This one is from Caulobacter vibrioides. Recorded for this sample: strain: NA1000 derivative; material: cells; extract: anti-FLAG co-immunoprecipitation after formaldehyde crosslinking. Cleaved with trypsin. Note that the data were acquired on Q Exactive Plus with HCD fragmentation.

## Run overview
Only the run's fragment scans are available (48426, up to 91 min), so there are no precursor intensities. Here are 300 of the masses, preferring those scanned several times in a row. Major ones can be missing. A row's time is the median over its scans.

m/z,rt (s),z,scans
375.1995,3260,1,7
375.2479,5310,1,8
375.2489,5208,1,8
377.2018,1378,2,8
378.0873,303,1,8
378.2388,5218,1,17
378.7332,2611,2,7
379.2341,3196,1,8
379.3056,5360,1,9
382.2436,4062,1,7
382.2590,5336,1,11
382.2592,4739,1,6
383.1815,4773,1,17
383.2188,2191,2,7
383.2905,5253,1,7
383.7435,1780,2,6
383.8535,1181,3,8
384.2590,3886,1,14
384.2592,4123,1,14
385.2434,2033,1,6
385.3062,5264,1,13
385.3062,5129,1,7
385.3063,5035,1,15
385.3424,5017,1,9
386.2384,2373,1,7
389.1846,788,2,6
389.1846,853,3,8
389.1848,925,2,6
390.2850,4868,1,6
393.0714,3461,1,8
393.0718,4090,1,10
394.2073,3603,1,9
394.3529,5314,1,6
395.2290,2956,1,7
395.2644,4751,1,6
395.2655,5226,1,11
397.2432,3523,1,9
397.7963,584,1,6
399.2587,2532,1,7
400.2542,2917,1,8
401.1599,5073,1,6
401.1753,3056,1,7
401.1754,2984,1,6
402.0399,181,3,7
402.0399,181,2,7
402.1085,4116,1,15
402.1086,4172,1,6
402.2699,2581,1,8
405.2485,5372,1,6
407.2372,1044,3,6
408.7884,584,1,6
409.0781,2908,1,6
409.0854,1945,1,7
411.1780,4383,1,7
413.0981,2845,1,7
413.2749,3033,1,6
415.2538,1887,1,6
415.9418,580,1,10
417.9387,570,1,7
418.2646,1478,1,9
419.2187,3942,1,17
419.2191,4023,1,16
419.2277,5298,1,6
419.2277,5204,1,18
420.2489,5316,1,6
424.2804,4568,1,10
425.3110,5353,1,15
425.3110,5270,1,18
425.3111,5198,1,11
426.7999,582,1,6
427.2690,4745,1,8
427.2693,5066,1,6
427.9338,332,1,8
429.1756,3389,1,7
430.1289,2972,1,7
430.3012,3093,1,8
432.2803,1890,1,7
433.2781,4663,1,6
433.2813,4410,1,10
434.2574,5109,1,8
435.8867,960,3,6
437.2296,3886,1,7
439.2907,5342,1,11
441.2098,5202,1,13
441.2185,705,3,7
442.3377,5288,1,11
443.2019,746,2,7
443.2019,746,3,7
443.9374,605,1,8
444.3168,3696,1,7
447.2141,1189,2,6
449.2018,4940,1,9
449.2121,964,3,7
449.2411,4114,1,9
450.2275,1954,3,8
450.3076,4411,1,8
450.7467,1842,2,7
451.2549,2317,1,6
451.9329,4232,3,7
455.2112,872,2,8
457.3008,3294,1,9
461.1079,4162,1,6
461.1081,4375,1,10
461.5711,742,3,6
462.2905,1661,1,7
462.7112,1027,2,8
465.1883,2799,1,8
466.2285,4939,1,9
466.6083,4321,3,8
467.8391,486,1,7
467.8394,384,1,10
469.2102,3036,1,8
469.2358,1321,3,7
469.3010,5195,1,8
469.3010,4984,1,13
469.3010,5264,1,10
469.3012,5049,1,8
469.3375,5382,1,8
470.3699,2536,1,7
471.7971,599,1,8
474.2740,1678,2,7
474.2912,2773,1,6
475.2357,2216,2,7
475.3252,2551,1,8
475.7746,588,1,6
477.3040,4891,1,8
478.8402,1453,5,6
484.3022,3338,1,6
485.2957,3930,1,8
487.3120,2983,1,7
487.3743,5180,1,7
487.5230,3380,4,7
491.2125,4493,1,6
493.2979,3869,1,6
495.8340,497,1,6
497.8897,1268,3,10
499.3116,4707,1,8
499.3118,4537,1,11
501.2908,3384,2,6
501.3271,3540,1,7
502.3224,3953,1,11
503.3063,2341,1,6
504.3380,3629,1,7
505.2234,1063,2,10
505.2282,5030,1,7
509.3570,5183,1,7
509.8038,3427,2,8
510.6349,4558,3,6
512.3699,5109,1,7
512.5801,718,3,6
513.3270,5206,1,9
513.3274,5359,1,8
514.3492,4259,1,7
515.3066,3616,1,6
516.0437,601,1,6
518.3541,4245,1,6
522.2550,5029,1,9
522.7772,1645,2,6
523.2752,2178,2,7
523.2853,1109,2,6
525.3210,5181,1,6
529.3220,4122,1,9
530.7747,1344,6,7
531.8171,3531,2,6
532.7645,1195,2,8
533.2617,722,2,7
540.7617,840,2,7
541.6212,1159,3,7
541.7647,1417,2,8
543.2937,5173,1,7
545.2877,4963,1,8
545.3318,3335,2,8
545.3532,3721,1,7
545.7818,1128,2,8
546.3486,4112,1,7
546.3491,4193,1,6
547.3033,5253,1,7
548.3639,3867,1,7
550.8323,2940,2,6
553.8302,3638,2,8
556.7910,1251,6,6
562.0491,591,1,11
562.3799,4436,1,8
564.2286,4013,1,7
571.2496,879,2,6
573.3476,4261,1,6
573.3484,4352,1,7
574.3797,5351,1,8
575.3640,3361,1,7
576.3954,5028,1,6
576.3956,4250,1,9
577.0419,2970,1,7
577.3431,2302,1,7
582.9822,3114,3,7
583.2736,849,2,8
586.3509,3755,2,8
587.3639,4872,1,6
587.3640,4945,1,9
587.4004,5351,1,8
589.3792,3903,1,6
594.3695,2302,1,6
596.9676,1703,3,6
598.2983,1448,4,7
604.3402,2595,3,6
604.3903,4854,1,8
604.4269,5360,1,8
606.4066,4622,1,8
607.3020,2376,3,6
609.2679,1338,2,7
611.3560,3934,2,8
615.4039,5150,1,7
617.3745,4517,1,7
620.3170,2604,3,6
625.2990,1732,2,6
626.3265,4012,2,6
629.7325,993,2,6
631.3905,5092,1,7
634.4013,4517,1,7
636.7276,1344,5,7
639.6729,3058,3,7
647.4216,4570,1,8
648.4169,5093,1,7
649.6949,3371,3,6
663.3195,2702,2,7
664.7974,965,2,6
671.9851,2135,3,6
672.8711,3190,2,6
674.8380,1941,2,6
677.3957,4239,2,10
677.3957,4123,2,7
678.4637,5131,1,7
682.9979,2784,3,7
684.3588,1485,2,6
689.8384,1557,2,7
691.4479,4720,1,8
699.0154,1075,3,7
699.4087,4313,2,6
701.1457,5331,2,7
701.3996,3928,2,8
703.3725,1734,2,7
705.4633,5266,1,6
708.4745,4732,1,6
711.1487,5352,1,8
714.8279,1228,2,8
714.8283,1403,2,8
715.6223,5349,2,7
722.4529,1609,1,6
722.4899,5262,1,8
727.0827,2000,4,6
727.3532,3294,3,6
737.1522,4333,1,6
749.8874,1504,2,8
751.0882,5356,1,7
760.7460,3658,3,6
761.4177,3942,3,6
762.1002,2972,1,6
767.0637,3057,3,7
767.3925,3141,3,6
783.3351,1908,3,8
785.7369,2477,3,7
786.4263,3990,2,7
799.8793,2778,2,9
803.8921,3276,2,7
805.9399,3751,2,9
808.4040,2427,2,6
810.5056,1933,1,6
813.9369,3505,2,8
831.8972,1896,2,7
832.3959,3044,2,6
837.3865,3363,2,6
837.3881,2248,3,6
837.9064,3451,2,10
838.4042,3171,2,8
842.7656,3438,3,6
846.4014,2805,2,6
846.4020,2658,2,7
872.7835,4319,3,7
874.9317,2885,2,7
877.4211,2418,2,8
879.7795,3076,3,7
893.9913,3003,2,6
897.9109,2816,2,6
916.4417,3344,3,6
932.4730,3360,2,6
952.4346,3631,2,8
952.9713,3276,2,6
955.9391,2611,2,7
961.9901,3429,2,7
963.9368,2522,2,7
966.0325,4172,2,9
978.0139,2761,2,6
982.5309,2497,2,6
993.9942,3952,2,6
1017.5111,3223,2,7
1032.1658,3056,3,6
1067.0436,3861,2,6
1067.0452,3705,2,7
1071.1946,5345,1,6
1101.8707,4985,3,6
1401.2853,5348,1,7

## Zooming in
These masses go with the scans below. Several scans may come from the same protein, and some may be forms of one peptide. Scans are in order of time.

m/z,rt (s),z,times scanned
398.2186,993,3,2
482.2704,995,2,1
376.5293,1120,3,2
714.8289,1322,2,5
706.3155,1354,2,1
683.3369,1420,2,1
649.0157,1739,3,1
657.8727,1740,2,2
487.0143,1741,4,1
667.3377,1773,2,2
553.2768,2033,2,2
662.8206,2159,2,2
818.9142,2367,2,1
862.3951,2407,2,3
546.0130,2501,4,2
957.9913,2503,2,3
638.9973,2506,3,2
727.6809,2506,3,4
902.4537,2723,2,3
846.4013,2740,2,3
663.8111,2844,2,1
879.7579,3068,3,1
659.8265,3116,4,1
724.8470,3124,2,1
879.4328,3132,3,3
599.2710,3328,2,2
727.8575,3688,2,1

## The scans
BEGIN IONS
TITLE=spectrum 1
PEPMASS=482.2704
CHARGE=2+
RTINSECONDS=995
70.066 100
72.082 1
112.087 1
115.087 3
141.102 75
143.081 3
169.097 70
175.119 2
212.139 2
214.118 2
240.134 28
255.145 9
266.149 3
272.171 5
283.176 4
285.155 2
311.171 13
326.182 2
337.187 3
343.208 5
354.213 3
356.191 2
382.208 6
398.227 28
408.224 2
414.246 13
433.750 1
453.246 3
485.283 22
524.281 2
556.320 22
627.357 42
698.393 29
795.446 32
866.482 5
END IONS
Matches:
1. PAPAAAAAAPR, probability 99%
Source protein: Dihydrolipoyllysine-residue succinyltransferase component of 2-oxoglutarate dehydrogenase complex (sucB, A0A0H3C529)
Matched peaks: 70.07 is immonium P; 141.10 is a2; 169.10 is b2; 627.36 is y7; 795.45 is y9; 698.39 is y8; 398.23 is y9++; 240.13 is int. APA; 556.32 is y6; 485.28 is y5; 414.25 is y4; 311.17 is int. APAA; 255.15 is y2-NH3; 382.21 is int. PAAAA; 272.17 is y2; 343.21 is y3; 866.48 is y10; 337.19 is b4; 453.25 is int. PAAAAA; 143.08 is int. AA; 266.15 is b3; 115.09 is int. AA-CO; 175.12 is y1; 214.12 is int. AAA; 285.16 is int. AAAA; 408.22 is b5; 326.18 is y3-NH3; 112.09 is immonium R-NH3; 433.75 is y10++

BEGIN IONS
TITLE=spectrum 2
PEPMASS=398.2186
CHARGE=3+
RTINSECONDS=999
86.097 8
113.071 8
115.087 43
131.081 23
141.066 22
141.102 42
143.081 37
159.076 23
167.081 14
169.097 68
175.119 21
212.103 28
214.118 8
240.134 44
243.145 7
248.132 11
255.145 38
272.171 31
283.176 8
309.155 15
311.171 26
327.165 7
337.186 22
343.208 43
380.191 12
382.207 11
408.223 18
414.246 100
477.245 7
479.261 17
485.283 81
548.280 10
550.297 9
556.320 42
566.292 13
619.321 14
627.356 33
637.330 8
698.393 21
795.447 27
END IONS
Against scan 1, the neutral mass is about 229.11 Da heavier. The peaks in common include scan 1's y2, y3, y4, y5, y6, y7, y8 and y9. Shifted by that mass: scan 1's b4 to 566.29 (b7 here), b5 to 637.33 (b8 here).
Matches:
1. ASAPAPAAAAAAPR, probability 99%
Source protein: Dihydrolipoyllysine-residue succinyltransferase component of 2-oxoglutarate dehydrogenase complex (sucB, A0A0H3C529)
Matched peaks: 414.25 is y4; 485.28 is y5; 169.10 is int. AP; 240.13 is int. APA; 343.21 is y3; 115.09 is int. AA-CO; 556.32 is y6; 141.10 is int. AP-CO; 255.15 is y2-NH3; 143.08 is int. AA; 627.36 is y7; 272.17 is y2; 212.10 is b3-H2O; 795.45 is y9; 311.17 is int. APAA; 159.08 is b2; 131.08 is a2; 337.19 is int. APAP; 141.07 is b2-H2O; 175.12 is y1; 698.39 is y8; 408.22 is int. PAPAA; 479.26 is int. PAPAAA; 309.16 is b4-H2O; 619.32 is b8-H2O; 566.29 is b7; 380.19 is b5-H2O; 382.21 is int. PAAAA; 548.28 is b7-H2O; 214.12 is int. AAA; 637.33 is b8; 327.17 is b4; 477.25 is b6-H2O; 243.15 is y5++

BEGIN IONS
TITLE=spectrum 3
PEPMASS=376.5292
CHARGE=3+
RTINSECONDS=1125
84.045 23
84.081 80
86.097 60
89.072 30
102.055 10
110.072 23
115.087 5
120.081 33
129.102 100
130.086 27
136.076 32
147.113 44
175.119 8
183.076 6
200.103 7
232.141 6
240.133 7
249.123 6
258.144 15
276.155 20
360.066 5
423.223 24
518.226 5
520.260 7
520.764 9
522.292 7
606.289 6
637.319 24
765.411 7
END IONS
Matches:
1. AQYKDVFEK, probability 99%
Source protein: Dihydrolipoyllysine-residue succinyltransferase component of 2-oxoglutarate dehydrogenase complex (sucB, A0A0H3C529)
Matched peaks: 129.10 is y1-H2O; 84.08 is immonium K-NH3; 147.11 is y1; 120.08 is immonium F; 136.08 is immonium Y; 130.09 is y1-NH3; 423.22 is y3; 637.32 is y5; 84.05 is immonium E-H2O; 276.16 is y2; 258.14 is y2-H2O; 102.06 is immonium E; 200.10 is b2; 522.29 is y4; 765.41 is y6; 520.26 is y8-NH3++; 183.08 is b2-NH3; 606.29 is b5

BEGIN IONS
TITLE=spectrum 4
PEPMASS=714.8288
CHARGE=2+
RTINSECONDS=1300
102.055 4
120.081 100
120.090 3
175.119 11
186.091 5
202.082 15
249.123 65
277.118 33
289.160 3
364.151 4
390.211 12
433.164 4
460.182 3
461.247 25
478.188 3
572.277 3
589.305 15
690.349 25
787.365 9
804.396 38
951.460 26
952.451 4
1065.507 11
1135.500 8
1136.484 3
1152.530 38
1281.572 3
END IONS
Matches:
1. FESNFNTQATNR, probability 99%
Source protein: Lysozyme C (LYZ, P00698, Gallus gallus), a common contaminant
Matched peaks: 120.08 is immonium F; 249.12 is a2; 1152.53 is y10; 804.40 is y7; 277.12 is b2; 951.46 is y8; 690.35 is y6; 461.25 is y4; 589.31 is y5; 202.08 is int. SN; 390.21 is y3; 1065.51 is y9; 175.12 is y1; 787.37 is y7-NH3; 1135.50 is y10-NH3; 102.06 is immonium E; 364.15 is b3; 1281.57 is y11; 572.28 is y5-NH3; 460.18 is b4-H2O; 289.16 is y2; 478.19 is b4

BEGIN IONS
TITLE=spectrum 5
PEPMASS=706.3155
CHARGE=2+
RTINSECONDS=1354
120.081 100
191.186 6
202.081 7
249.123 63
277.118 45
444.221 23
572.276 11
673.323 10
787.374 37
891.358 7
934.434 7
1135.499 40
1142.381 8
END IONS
Relative to scan 4, this peptide measures about 17.03 Da lighter. Shared peaks include scan 4's b2. Moved by the same mass: that scan's y4 to 444.22, y5 to 572.28, y6 to 673.32, y7 to 787.37, y8 to 934.43.
Matches:
1. FESNFNTQATN(-nh3)R, probability 70%
Source protein: Lysozyme C (LYZ, P00698, Gallus gallus), a common contaminant, if the peptide is right
Matched peaks: 120.08 is immonium F; 249.12 is a2; 277.12 is b2; 1135.50 is y10; 787.37 is y7; 444.22 is y4; 572.28 is y5; 673.32 is y6; 934.43 is y8; 202.08 is int. SN

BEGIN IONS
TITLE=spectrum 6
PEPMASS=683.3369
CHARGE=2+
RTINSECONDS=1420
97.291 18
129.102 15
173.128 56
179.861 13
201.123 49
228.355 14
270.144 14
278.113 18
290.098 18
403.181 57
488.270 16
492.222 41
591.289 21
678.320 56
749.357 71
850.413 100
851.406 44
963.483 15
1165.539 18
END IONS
Matches:
1. LSSDITASVNC(cam)AK, probability 99%
Source protein: Lysozyme C (LYZ, P00698, Gallus gallus), a common contaminant
Matched peaks: 850.41 is y8; 749.36 is y7; 403.18 is b4; 678.32 is y6; 173.13 is a2; 201.12 is b2; 492.22 is y4; 591.29 is y5; 290.10 is int. SSD; 1165.54 is y11; 129.10 is y1-H2O; 963.48 is y9; 270.14 is b3-H2O

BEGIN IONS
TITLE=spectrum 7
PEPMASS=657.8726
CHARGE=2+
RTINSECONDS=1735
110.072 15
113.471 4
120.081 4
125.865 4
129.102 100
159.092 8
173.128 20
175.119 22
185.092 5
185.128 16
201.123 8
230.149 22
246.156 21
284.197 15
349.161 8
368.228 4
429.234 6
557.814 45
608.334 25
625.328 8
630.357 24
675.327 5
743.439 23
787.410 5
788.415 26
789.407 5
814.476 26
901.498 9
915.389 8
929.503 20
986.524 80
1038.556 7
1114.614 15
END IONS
Matches:
1. VTKGDALAALEAR, probability 99%
Source protein: Dihydrolipoyllysine-residue succinyltransferase component of 2-oxoglutarate dehydrogenase complex (sucB, A0A0H3C529)
Matched peaks: 986.52 is y10; 557.81 is y11++; 814.48 is y8; 608.33 is y12++; 630.36 is y6; 743.44 is y7; 230.15 is int. TK; 175.12 is y1; 246.16 is y2; 173.13 is a2; 929.50 is y9; 185.13 is int. AL; 1114.61 is y11; 201.12 is b2; 368.23 is b4-H2O

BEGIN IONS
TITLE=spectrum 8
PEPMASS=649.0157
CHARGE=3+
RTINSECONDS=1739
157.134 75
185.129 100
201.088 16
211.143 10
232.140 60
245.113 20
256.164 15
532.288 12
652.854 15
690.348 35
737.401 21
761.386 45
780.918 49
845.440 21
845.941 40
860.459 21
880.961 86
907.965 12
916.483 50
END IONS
Matches:
1. IAAESGLDLSKVAGTGKDGR, probability 99%
Source protein: Dihydrolipoyllysine-residue succinyltransferase component of 2-oxoglutarate dehydrogenase complex (sucB, A0A0H3C529)
Matched peaks: 185.13 is b2; 880.96 is y18++; 157.13 is a2; 232.14 is y2; 916.48 is y19++; 780.92 is y16++; 761.39 is y8; 845.94 is y17++ isotope; 690.35 is y7; 737.40 is y15++; 845.44 is y17++; 860.46 is y9; 201.09 is int. AE; 256.16 is b3; 907.97 is y19-NH3++; 532.29 is y5

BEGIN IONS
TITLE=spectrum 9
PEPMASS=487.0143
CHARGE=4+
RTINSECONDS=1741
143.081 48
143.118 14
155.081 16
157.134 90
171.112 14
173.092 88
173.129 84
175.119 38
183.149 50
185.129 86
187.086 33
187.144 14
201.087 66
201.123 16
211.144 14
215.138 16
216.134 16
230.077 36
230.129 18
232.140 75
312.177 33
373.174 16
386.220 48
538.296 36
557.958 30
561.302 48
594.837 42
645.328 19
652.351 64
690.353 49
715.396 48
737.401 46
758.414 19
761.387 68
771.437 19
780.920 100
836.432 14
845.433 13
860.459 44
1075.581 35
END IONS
The same neutral mass as scan 8, at another charge and at about the same time. Shared peaks include that scan's b2, y2, y7, y8, y9, y15++, y16++ and y17++.
Matches:
1. IAAESGLDLSKVAGTGKDGR, probability 99%
Source protein: Dihydrolipoyllysine-residue succinyltransferase component of 2-oxoglutarate dehydrogenase complex (sucB, A0A0H3C529)
Matched peaks: 780.92 is y16++; 157.13 is a2; 173.09 is int. AE-CO; 185.13 is b2; 173.13 is int. LS-CO; 232.14 is y2; 761.39 is y8; 201.09 is int. AE; 652.35 is y13++; 690.35 is y7; 143.08 is int. AA; 737.40 is y15++; 860.46 is y9; 594.84 is y12++; 175.12 is y1; 538.30 is y11++; 1075.58 is y11; 216.13 is int. SK; 373.17 is int. SGLD; 201.12 is int. LS; 836.43 is y17-H2O++; 171.11 is int. GL; 143.12 is int. GL-CO; 845.43 is y17++

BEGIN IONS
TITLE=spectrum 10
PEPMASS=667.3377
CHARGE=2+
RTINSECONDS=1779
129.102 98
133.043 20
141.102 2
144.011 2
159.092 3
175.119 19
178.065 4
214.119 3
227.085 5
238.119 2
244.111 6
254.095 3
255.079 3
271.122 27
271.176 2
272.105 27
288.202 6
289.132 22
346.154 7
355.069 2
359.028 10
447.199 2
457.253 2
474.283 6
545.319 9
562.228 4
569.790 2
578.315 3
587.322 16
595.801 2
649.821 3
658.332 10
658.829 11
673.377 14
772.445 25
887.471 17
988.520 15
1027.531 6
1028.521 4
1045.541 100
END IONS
Matches:
1. C(cam)KGTDVQAWIR, probability 99%
Source protein: Lysozyme C (LYZ, P00698, Gallus gallus), a common contaminant
Matched peaks: 1045.54 is y9; 272.11 is b2-NH3; 271.12 is b2-H2O; 772.45 is y6; 289.13 is b2; 133.04 is a1; 175.12 is y1; 887.47 is y7; 587.32 is y10++; 988.52 is y8; 673.38 is y5; 658.83 is precursor-NH3++; 658.33 is precursor-H2O++; 545.32 is y4; 346.15 is b3; 1027.53 is y9-H2O; 474.28 is y3; 288.20 is y2; 1028.52 is y9-NH3; 562.23 is b5; 578.32 is y10-H2O++; 159.09 is immonium W; 457.25 is y3-NH3; 271.18 is y2-NH3; 447.20 is b4

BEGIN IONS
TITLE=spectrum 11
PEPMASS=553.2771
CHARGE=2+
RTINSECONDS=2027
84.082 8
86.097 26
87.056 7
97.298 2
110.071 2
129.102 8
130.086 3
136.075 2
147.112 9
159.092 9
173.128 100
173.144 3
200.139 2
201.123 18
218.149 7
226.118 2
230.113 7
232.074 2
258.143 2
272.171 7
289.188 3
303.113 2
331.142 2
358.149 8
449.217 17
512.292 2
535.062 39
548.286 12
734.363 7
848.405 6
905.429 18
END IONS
Matches:
1. SLGNWVC(cam)AAK, probability 99%
Source protein: Lysozyme C (LYZ, P00698, Gallus gallus), a common contaminant
Matched peaks: 173.13 is a2; 86.10 is immonium L/I; 905.43 is y8; 201.12 is b2; 449.22 is y4; 548.29 is y5; 159.09 is immonium W; 147.11 is y1; 129.10 is y1-H2O; 84.08 is immonium K-NH3; 358.15 is int. GNW; 734.36 is y6; 87.06 is immonium N; 218.15 is y2; 848.41 is y7; 130.09 is y1-NH3; 289.19 is y3; 258.14 is b3; 303.11 is int. C(cam)AA; 331.14 is int. VC(cam)A; 200.14 is y2-H2O; 232.07 is int. C(cam)A

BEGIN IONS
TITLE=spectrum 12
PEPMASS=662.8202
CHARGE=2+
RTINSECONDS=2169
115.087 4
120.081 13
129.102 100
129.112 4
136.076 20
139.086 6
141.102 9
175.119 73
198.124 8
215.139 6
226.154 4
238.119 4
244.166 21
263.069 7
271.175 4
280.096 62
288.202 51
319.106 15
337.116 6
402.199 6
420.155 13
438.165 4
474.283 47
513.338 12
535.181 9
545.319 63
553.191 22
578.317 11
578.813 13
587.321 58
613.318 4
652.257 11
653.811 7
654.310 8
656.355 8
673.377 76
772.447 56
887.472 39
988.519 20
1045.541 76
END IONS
Against scan 10, this peptide measures about 9.04 Da lighter. Shared peaks include that scan's y3, y4, y5, y6, y7, y8, y9 and y10++. Moved by the same mass: scan 10's b2 to 280.10, b3 to 337.12, b4 to 438.17, b5 to 553.19.
Matches:
1. C(triox)KGTDVQAWIR, probability 90%
Source protein: Lysozyme C (LYZ, P00698, Gallus gallus), a common contaminant
Matched peaks: 673.38 is y5; 1045.54 is y9; 175.12 is y1; 545.32 is y4; 280.10 is b2; 587.32 is y10++; 772.45 is y6; 288.20 is y2; 474.28 is y3; 887.47 is y7; 553.19 is b5; 988.52 is y8; 319.11 is b3-H2O; 578.81 is y10-NH3++; 420.16 is b4-H2O; 578.32 is y10-H2O++; 652.26 is b6; 535.18 is b5-H2O; 656.36 is y5-NH3; 654.31 is precursor-NH3++; 653.81 is precursor-H2O++; 263.07 is b2-NH3; 402.20 is int. KGTD; 337.12 is b3; 438.17 is b4; 271.18 is y2-NH3; 129.11 is immonium R

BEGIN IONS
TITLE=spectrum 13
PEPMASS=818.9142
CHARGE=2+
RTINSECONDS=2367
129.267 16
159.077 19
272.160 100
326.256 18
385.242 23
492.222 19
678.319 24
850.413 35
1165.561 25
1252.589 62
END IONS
Against scan 6, the neutral mass is about 271.15 Da heavier. Recurring here: that scan's y4, y6, y8 and y11.
Matches:
1. SALLSSDITASVNC(cam)AK, probability 90%
Source protein: Lysozyme C (LYZ, P00698, Gallus gallus), a common contaminant
Matched peaks: 272.16 is b3; 1252.59 is y12; 850.41 is y8; 1165.56 is y11; 678.32 is y6; 385.24 is b4; 159.08 is b2; 492.22 is y4

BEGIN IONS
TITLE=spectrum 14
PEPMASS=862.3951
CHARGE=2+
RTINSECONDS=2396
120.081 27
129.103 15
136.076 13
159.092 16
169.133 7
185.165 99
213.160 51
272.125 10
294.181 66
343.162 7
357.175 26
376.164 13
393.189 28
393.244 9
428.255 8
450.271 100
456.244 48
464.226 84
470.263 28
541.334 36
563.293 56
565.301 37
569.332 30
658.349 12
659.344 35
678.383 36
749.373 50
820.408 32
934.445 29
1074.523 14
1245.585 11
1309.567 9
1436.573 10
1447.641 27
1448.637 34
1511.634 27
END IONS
Matches:
1. IVSDGNGM(ox)NAWVAW(diox)R, probability 90%
Source protein: Lysozyme C (LYZ, P00698, Gallus gallus), a common contaminant
Matched peaks: 185.17 is a2; 464.23 is y3; 563.29 is y4; 213.16 is b2; 749.37 is y5; 1448.64 is y13-CH4SO isotope; 820.41 is y6; 934.45 is y7; 393.19 is y2; 1447.64 is y13-CH4SO; 1511.63 is y13; 159.09 is immonium W; 376.16 is y2-NH3; 1309.57 is y11

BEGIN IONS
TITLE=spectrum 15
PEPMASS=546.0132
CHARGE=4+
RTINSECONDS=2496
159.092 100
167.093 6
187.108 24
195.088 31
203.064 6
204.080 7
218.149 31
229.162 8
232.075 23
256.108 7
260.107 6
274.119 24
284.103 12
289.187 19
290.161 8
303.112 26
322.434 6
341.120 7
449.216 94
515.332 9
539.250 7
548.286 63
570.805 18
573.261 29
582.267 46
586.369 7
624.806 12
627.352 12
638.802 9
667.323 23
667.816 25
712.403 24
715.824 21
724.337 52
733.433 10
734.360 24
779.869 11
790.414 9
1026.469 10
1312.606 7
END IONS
Relative to scan 11, this peptide measures about 1075.48 Da heavier. Shared peaks include that scan's y2, y3, y4, y5 and y6.
Matches:
1. HGLDNYRGYSLGNWVC(cam)AAK, probability 99%
Source protein: Lysozyme C (LYZ, P00698, Gallus gallus), a common contaminant
Matched peaks: 159.09 is immonium W; 449.22 is y4; 548.29 is y5; 724.34 is b13++; 582.27 is b10++; 195.09 is b2; 218.15 is y2; 573.26 is b10-H2O++; 303.11 is int. C(cam)AA; 734.36 is y6; 232.08 is int. C(cam)A; 667.32 is b12++; 715.82 is b13-NH3++; 289.19 is y3; 638.80 is b11++; 290.16 is b3-H2O; 204.08 is int. C(cam)A-CO; 167.09 is a2; 260.11 is int. VC(cam)

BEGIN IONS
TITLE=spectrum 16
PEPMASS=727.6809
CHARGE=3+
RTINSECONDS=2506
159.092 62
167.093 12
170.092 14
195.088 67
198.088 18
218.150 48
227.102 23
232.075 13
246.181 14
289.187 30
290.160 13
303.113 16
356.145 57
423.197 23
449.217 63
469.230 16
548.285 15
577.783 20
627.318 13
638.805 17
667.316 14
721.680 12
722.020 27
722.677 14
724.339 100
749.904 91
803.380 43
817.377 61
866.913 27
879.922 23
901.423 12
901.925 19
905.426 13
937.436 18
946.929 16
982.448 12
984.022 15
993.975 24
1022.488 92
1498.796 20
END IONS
Same neutral mass as scan 15, at another charge and at about the same time. Shared peaks include scan 15's b2, b11++, b12++, b13++, y2, y3, y4 and y5.
Matches:
1. HGLDNYRGYSLGNWVC(cam)AAK, probability 99%
Source protein: Lysozyme C (LYZ, P00698, Gallus gallus), a common contaminant
Matched peaks: 724.34 is b13++; 1022.49 is y18++; 195.09 is b2; 449.22 is y4; 159.09 is immonium W; 817.38 is b14++; 218.15 is y2; 289.19 is y3; 722.02 is precursor-H2O+++ isotope; 866.91 is b15++; 993.98 is y17++; 879.92 is y15++; 423.20 is b4; 937.44 is y16++; 638.81 is b11++; 946.93 is b16++; 303.11 is int. C(cam)AA; 548.29 is y5; 667.32 is b12++; 232.08 is int. C(cam)A; 905.43 is y8; 290.16 is b3-H2O; 982.45 is b17++; 721.68 is precursor-H2O+++; 167.09 is a2

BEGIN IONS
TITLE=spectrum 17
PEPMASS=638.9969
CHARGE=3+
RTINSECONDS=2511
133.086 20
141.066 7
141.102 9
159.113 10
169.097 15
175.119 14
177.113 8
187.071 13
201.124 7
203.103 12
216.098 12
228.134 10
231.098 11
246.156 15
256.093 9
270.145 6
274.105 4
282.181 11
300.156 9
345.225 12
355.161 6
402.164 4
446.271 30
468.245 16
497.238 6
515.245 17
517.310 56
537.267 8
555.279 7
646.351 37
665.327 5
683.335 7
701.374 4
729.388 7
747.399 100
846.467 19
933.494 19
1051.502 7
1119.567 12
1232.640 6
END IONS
Matches:
1. ADINTPALGESVTEATVAR, probability 99%
Source protein: Dihydrolipoyllysine-residue succinyltransferase component of 2-oxoglutarate dehydrogenase complex (sucB, A0A0H3C529)
Matched peaks: 747.40 is y7; 517.31 is y5; 646.35 is y6; 446.27 is y4; 933.49 is y9; 846.47 is y8; 515.25 is b5; 468.25 is int. PALGE; 169.10 is int. PA; 246.16 is y2; 175.12 is y1; 187.07 is b2; 203.10 is int. TE-CO; 216.10 is int. NT; 345.23 is y3; 1119.57 is y11; 231.10 is int. TE; 282.18 is int. PAL; 228.13 is int. IN; 256.09 is int. GES-H2O; 300.16 is b3; 141.10 is int. PA-CO; 1051.50 is b11-H2O; 555.28 is int. PALGES; 201.12 is int. VT; 683.34 is b7; 729.39 is y7-H2O; 497.24 is b5-H2O; 1232.64 is y12; 270.15 is int. TPA; 665.33 is b7-H2O; 274.11 is int. GES

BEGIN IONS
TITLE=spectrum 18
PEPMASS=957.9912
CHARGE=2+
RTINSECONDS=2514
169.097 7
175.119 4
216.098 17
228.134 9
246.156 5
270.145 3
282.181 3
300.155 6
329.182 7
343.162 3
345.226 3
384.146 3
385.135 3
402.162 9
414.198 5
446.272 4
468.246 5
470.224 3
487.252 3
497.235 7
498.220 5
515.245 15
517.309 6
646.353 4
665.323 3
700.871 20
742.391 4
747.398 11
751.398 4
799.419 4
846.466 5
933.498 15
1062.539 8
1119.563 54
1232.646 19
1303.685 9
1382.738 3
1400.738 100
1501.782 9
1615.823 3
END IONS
Same neutral mass as scan 17, in a different charge state and at about the same time. Shared peaks include scan 17's y4, y5, y6, y7, y8, y9, y11 and y12.
Matches:
1. ADINTPALGESVTEATVAR, probability 99%
Source protein: Dihydrolipoyllysine-residue succinyltransferase component of 2-oxoglutarate dehydrogenase complex (sucB, A0A0H3C529)
Matched peaks: 1400.74 is y14; 1119.56 is y11; 700.87 is y14++; 1232.65 is y12; 216.10 is int. NT; 515.25 is b5; 933.50 is y9; 747.40 is y7; 1501.78 is y15; 1303.69 is y13; 228.13 is int. IN; 1062.54 is y10; 169.10 is int. PA; 497.24 is b5-H2O; 329.18 is int. INT; 300.16 is b3; 517.31 is y5; 468.25 is int. PALGE; 414.20 is b4; 246.16 is y2; 846.47 is y8; 498.22 is b5-NH3; 446.27 is y4; 646.35 is y6; 175.12 is y1; 751.40 is y15++; 742.39 is y15-H2O++; 799.42 is y16-H2O++; 282.18 is int. PAL; 1615.82 is y16; 1382.74 is y14-H2O; 665.32 is b7-H2O; 270.15 is int. TPA; 343.16 is int. DIN; 487.25 is a5; 345.23 is y3

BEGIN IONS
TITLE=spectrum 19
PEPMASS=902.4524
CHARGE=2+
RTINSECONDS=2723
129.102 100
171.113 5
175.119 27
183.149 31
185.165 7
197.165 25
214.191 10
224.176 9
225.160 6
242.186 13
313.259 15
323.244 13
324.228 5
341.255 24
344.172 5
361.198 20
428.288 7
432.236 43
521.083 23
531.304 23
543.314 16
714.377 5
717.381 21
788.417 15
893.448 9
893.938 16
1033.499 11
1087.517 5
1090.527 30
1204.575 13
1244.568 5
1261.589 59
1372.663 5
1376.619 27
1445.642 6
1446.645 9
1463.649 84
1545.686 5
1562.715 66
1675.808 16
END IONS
Matches:
1. KIVSDGNGMNAWVAWR, probability 99%
Source protein: Lysozyme C (LYZ, P00698, Gallus gallus), a common contaminant
Matched peaks: 1463.65 is y13; 1562.72 is y14; 1261.59 is y11; 432.24 is y3; 1090.53 is y9; 1376.62 is y12; 175.12 is y1; 341.26 is b3; 531.30 is y4; 717.38 is y5; 361.20 is y2; 543.31 is b5; 1675.81 is y15; 893.94 is precursor-NH3++; 788.42 is y6; 313.26 is a3; 242.19 is b2; 1204.58 is y10; 323.24 is b3-H2O; 1033.50 is y8; 214.19 is a2; 224.18 is b2-H2O; 893.45 is precursor-H2O++; 1446.65 is y13-H2O isotope; 428.29 is b4; 225.16 is b2-NH3; 1445.64 is y13-H2O; 1087.52 is b11; 1545.69 is y14-NH3; 324.23 is b3-NH3; 344.17 is y2-NH3; 1244.57 is y11-NH3; 714.38 is b7; 171.11 is int. VA; 1372.66 is b13

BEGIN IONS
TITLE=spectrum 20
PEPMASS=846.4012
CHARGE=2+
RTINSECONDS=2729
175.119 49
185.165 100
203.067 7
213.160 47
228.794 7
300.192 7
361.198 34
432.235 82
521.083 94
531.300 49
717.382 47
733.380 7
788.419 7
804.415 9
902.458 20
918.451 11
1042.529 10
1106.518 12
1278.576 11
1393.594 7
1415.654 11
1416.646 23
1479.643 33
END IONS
Against scan 14, this peptide measures about 31.99 Da lighter. The peaks in common include scan 14's b2. Shifted by that mass: that scan's y2 to 361.20, y3 to 432.24, y4 to 531.30, y5 to 717.38, y6 to 788.42.
Matches:
1. IVSDGNGM(ox)NAWVAWR, probability 99%
Source protein: Lysozyme C (LYZ, P00698, Gallus gallus), a common contaminant
Matched peaks: 185.17 is a2; 432.24 is y3; 175.12 is y1; 531.30 is y4; 213.16 is b2; 717.38 is y5; 361.20 is y2; 1479.64 is y13; 902.46 is y7; 1106.52 is y9; 300.19 is b3; 788.42 is y6; 203.07 is int. SD

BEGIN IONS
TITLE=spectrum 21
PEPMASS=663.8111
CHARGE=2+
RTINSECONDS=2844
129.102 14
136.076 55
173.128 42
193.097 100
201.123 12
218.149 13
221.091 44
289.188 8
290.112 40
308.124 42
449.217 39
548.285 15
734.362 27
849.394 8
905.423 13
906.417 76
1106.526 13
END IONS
Against scan 11, the neutral mass is about 221.07 Da heavier. Shared peaks include scan 11's y2, y3, y4, y5 and y6.
Matches:
1. GYSLGN(deam)WVC(cam)AAK, probability 99%
Source protein: Lysozyme C (LYZ, P00698, Gallus gallus), a common contaminant
Matched peaks: 193.10 is a2; 906.42 is y8; 136.08 is immonium Y; 221.09 is b2; 308.12 is b3; 290.11 is b3-H2O; 449.22 is y4; 734.36 is y6; 548.29 is y5; 129.10 is y1-H2O; 1106.53 is y10; 218.15 is y2; 201.12 is y2-NH3; 849.39 is y7; 289.19 is y3

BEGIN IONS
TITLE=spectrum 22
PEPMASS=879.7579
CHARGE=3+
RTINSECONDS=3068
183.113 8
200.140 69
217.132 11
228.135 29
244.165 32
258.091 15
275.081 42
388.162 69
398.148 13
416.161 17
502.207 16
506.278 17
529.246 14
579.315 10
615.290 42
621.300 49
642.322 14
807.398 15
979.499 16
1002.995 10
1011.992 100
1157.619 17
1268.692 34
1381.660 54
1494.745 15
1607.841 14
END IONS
Matches:
1. NLC(cam)NIPC(cam)SALLSSDITASVN(deam)C(cam)AKK, probability 90%
Source protein: Lysozyme C (LYZ, P00698, Gallus gallus), a common contaminant
Matched peaks: 1011.99 is y19++; 388.16 is b3; 200.14 is a2; 1381.66 is y13; 621.30 is y5; 275.08 is int. C(cam)N; 615.29 is b5; 228.14 is b2; 416.16 is int. PC(cam)SA; 506.28 is y4; 502.21 is b4; 979.50 is y9; 807.40 is y7; 258.09 is int. PC(cam); 1494.75 is y14; 529.25 is int. PC(cam)SAL; 1607.84 is y15; 1003.00 is y19-H2O++

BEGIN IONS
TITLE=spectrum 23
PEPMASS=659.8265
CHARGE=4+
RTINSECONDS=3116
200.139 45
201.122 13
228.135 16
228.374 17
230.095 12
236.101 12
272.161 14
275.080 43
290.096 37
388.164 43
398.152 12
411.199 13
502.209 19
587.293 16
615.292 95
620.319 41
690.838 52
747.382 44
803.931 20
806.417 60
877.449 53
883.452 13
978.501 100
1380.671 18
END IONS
Relative to scan 22, this peptide measures about 0.97 Da lighter. Recurring here: scan 22's b2, b3, b4 and b5. Shifted by that mass: scan 22's y5 to 620.32, y7 to 806.42, y9 to 978.50, y13 to 1380.67.
Matches:
1. NLC(cam)NIPC(cam)SALLSSDITASVNC(cam)AKK, probability 90%
Source protein: Lysozyme C (LYZ, P00698, Gallus gallus), a common contaminant
Matched peaks: 978.50 is y9; 615.29 is b5; 806.42 is y7; 877.45 is y8; 690.84 is y13++; 200.14 is a2; 747.38 is y14++; 275.08 is int. C(cam)N; 388.16 is b3; 620.32 is y5; 290.10 is int. SSD; 803.93 is y15++; 502.21 is b4; 1380.67 is y13; 228.14 is b2; 587.29 is a5; 272.16 is int. SAL; 201.12 is int. LS

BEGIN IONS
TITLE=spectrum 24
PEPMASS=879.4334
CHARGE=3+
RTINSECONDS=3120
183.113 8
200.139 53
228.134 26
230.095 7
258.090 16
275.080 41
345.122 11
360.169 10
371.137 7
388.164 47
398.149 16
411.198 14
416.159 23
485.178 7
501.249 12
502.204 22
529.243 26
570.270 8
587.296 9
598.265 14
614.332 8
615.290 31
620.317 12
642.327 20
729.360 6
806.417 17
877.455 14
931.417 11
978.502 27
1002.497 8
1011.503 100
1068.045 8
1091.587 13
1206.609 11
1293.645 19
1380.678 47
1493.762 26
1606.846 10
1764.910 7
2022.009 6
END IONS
The same neutral mass as scan 23, in a different charge state and at about the same time. The peaks in common include scan 23's b3, b4, b5, y5, y7, y8, y9 and y13.
Matches:
1. NLC(cam)NIPC(cam)SALLSSDITASVNC(cam)AKK, probability 99%
Source protein: Lysozyme C (LYZ, P00698, Gallus gallus), a common contaminant
Matched peaks: 1011.50 is y19++; 200.14 is a2; 388.16 is b3; 1380.68 is y13; 275.08 is int. C(cam)N; 615.29 is b5; 978.50 is y9; 1493.76 is y14; 228.13 is b2; 529.24 is int. PC(cam)SAL; 416.16 is int. PC(cam)SA; 502.20 is b4; 642.33 is int. PC(cam)SALL; 1293.65 is y12; 806.42 is y7; 258.09 is int. PC(cam); 598.27 is b5-NH3; 877.46 is y8; 1091.59 is y10; 620.32 is y5; 501.25 is int. LC(cam)NI; 345.12 is int. PC(cam)S; 1206.61 is y11; 360.17 is a3; 1606.85 is y15; 587.30 is a5; 1068.05 is y20++; 1002.50 is y19-H2O++; 485.18 is b4-NH3; 1764.91 is y17; 230.10 is int. PC(cam)-CO; 371.14 is b3-NH3; 2022.01 is y19

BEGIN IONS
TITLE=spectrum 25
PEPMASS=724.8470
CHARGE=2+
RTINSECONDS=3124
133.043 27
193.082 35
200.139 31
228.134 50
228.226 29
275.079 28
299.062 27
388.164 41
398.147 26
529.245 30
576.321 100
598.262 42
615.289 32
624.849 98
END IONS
Against scan 23, the neutral mass is about 1187.60 Da lighter. The peaks in common include scan 23's b2, b3 and b5.
Matches:
1. NLC(cam)NIPC(cam)SALLSS, probability 85%
Source protein: Lysozyme C (LYZ, P00698, Gallus gallus), a common contaminant
Matched peaks: 228.13 is b2; 598.26 is b5-NH3; 388.16 is b3; 193.08 is y2; 615.29 is b5; 200.14 is a2; 529.25 is int. PC(cam)SAL; 133.04 is immonium C(cam)

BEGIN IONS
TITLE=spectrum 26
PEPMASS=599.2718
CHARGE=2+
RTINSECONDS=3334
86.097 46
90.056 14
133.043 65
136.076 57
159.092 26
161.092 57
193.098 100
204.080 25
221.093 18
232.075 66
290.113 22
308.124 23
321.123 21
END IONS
Matches:
1. GYSLGNWVC(cam)AA, probability 99%
Source protein: Lysozyme C (LYZ, P00698, Gallus gallus), a common contaminant
Matched peaks: 193.10 is a2; 232.08 is int. C(cam)A; 133.04 is immonium C(cam); 161.09 is y2; 136.08 is immonium Y; 86.10 is immonium L/I; 159.09 is immonium W; 204.08 is int. C(cam)A-CO; 308.12 is b3; 290.11 is b3-H2O; 321.12 is y3; 221.09 is b2; 90.06 is y1

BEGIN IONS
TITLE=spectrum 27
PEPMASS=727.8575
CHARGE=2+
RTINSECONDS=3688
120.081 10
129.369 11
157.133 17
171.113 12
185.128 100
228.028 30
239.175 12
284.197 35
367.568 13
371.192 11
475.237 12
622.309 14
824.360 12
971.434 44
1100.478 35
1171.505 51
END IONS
Matches:
1. LAVAEFSDFWNR, probability 99%
Source protein: Stalk cross-band protein StpD (stpD, A0A0H3C9Z9)
Matched peaks: 185.13 is b2; 1171.51 is y9; 971.43 is y7; 284.20 is b3; 1100.48 is y8; 157.13 is a2; 622.31 is y4; 171.11 is int. AV; 475.24 is y3; 824.36 is y6; 371.19 is int. AVAE; 120.08 is immonium F

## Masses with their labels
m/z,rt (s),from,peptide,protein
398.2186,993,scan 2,ASAPAPAAAAAAPR,sucB
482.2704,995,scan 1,PAPAAAAAAPR,sucB
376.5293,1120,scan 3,AQYKDVFEK,sucB
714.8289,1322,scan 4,FESNFNTQATNR,"LYZ of Gallus gallus, a contaminant"
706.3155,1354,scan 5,FESNFNTQATN(-nh3)R (uncertain),"LYZ of Gallus gallus, a contaminant, if the peptide is right"
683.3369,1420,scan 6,LSSDITASVNC(cam)AK,"LYZ of Gallus gallus, a contaminant"
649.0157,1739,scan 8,IAAESGLDLSKVAGTGKDGR,sucB
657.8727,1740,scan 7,VTKGDALAALEAR,sucB
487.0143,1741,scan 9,IAAESGLDLSKVAGTGKDGR,sucB
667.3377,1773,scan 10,C(cam)KGTDVQAWIR,"LYZ of Gallus gallus, a contaminant"
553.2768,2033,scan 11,SLGNWVC(cam)AAK,"LYZ of Gallus gallus, a contaminant"
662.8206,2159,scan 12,C(triox)KGTDVQAWIR,"LYZ of Gallus gallus, a contaminant"
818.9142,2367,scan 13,SALLSSDITASVNC(cam)AK,"LYZ of Gallus gallus, a contaminant"
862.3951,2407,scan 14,IVSDGNGM(ox)NAWVAW(diox)R,"LYZ of Gallus gallus, a contaminant"
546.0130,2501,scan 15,HGLDNYRGYSLGNWVC(cam)AAK,"LYZ of Gallus gallus, a contaminant"
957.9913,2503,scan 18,ADINTPALGESVTEATVAR,sucB
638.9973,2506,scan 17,ADINTPALGESVTEATVAR,sucB
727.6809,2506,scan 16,HGLDNYRGYSLGNWVC(cam)AAK,"LYZ of Gallus gallus, a contaminant"
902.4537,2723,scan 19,KIVSDGNGMNAWVAWR,"LYZ of Gallus gallus, a contaminant"
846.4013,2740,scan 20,IVSDGNGM(ox)NAWVAWR,"LYZ of Gallus gallus, a contaminant"
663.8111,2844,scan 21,GYSLGN(deam)WVC(cam)AAK,"LYZ of Gallus gallus, a contaminant"
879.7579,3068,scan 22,NLC(cam)NIPC(cam)SALLSSDITASVN(deam)C(cam)AKK,"LYZ of Gallus gallus, a contaminant"
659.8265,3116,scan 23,NLC(cam)NIPC(cam)SALLSSDITASVNC(cam)AKK,"LYZ of Gallus gallus, a contaminant"
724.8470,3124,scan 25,NLC(cam)NIPC(cam)SALLSS,"LYZ of Gallus gallus, a contaminant"
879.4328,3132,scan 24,NLC(cam)NIPC(cam)SALLSSDITASVNC(cam)AKK,"LYZ of Gallus gallus, a contaminant"
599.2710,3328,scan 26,GYSLGNWVC(cam)AA,"LYZ of Gallus gallus, a contaminant"
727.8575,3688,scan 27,LAVAEFSDFWNR,stpD

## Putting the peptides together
- Scans 1, 2, 3, 7, 8, 9, 17 and 18: 6 peptides of Dihydrolipoyllysine-residue succinyltransferase component of 2-oxoglutarate dehydrogenase complex (sucB, A0A0H3C529). These scans cover residues 2-20, 121-167 and 215-223 of its 402 residues.
- Scans 4, 6, 10, 11, 12, 13, 14, 15, 16, 19, 20, 21, 22, 23, 24, 25 and 26: 12 peptides of Lysozyme C (LYZ, P00698, Gallus gallus), a common contaminant. These scans cover residues 33-63, 92-130 and 133-143 of its 147 residues. Scan 5 may belong here too.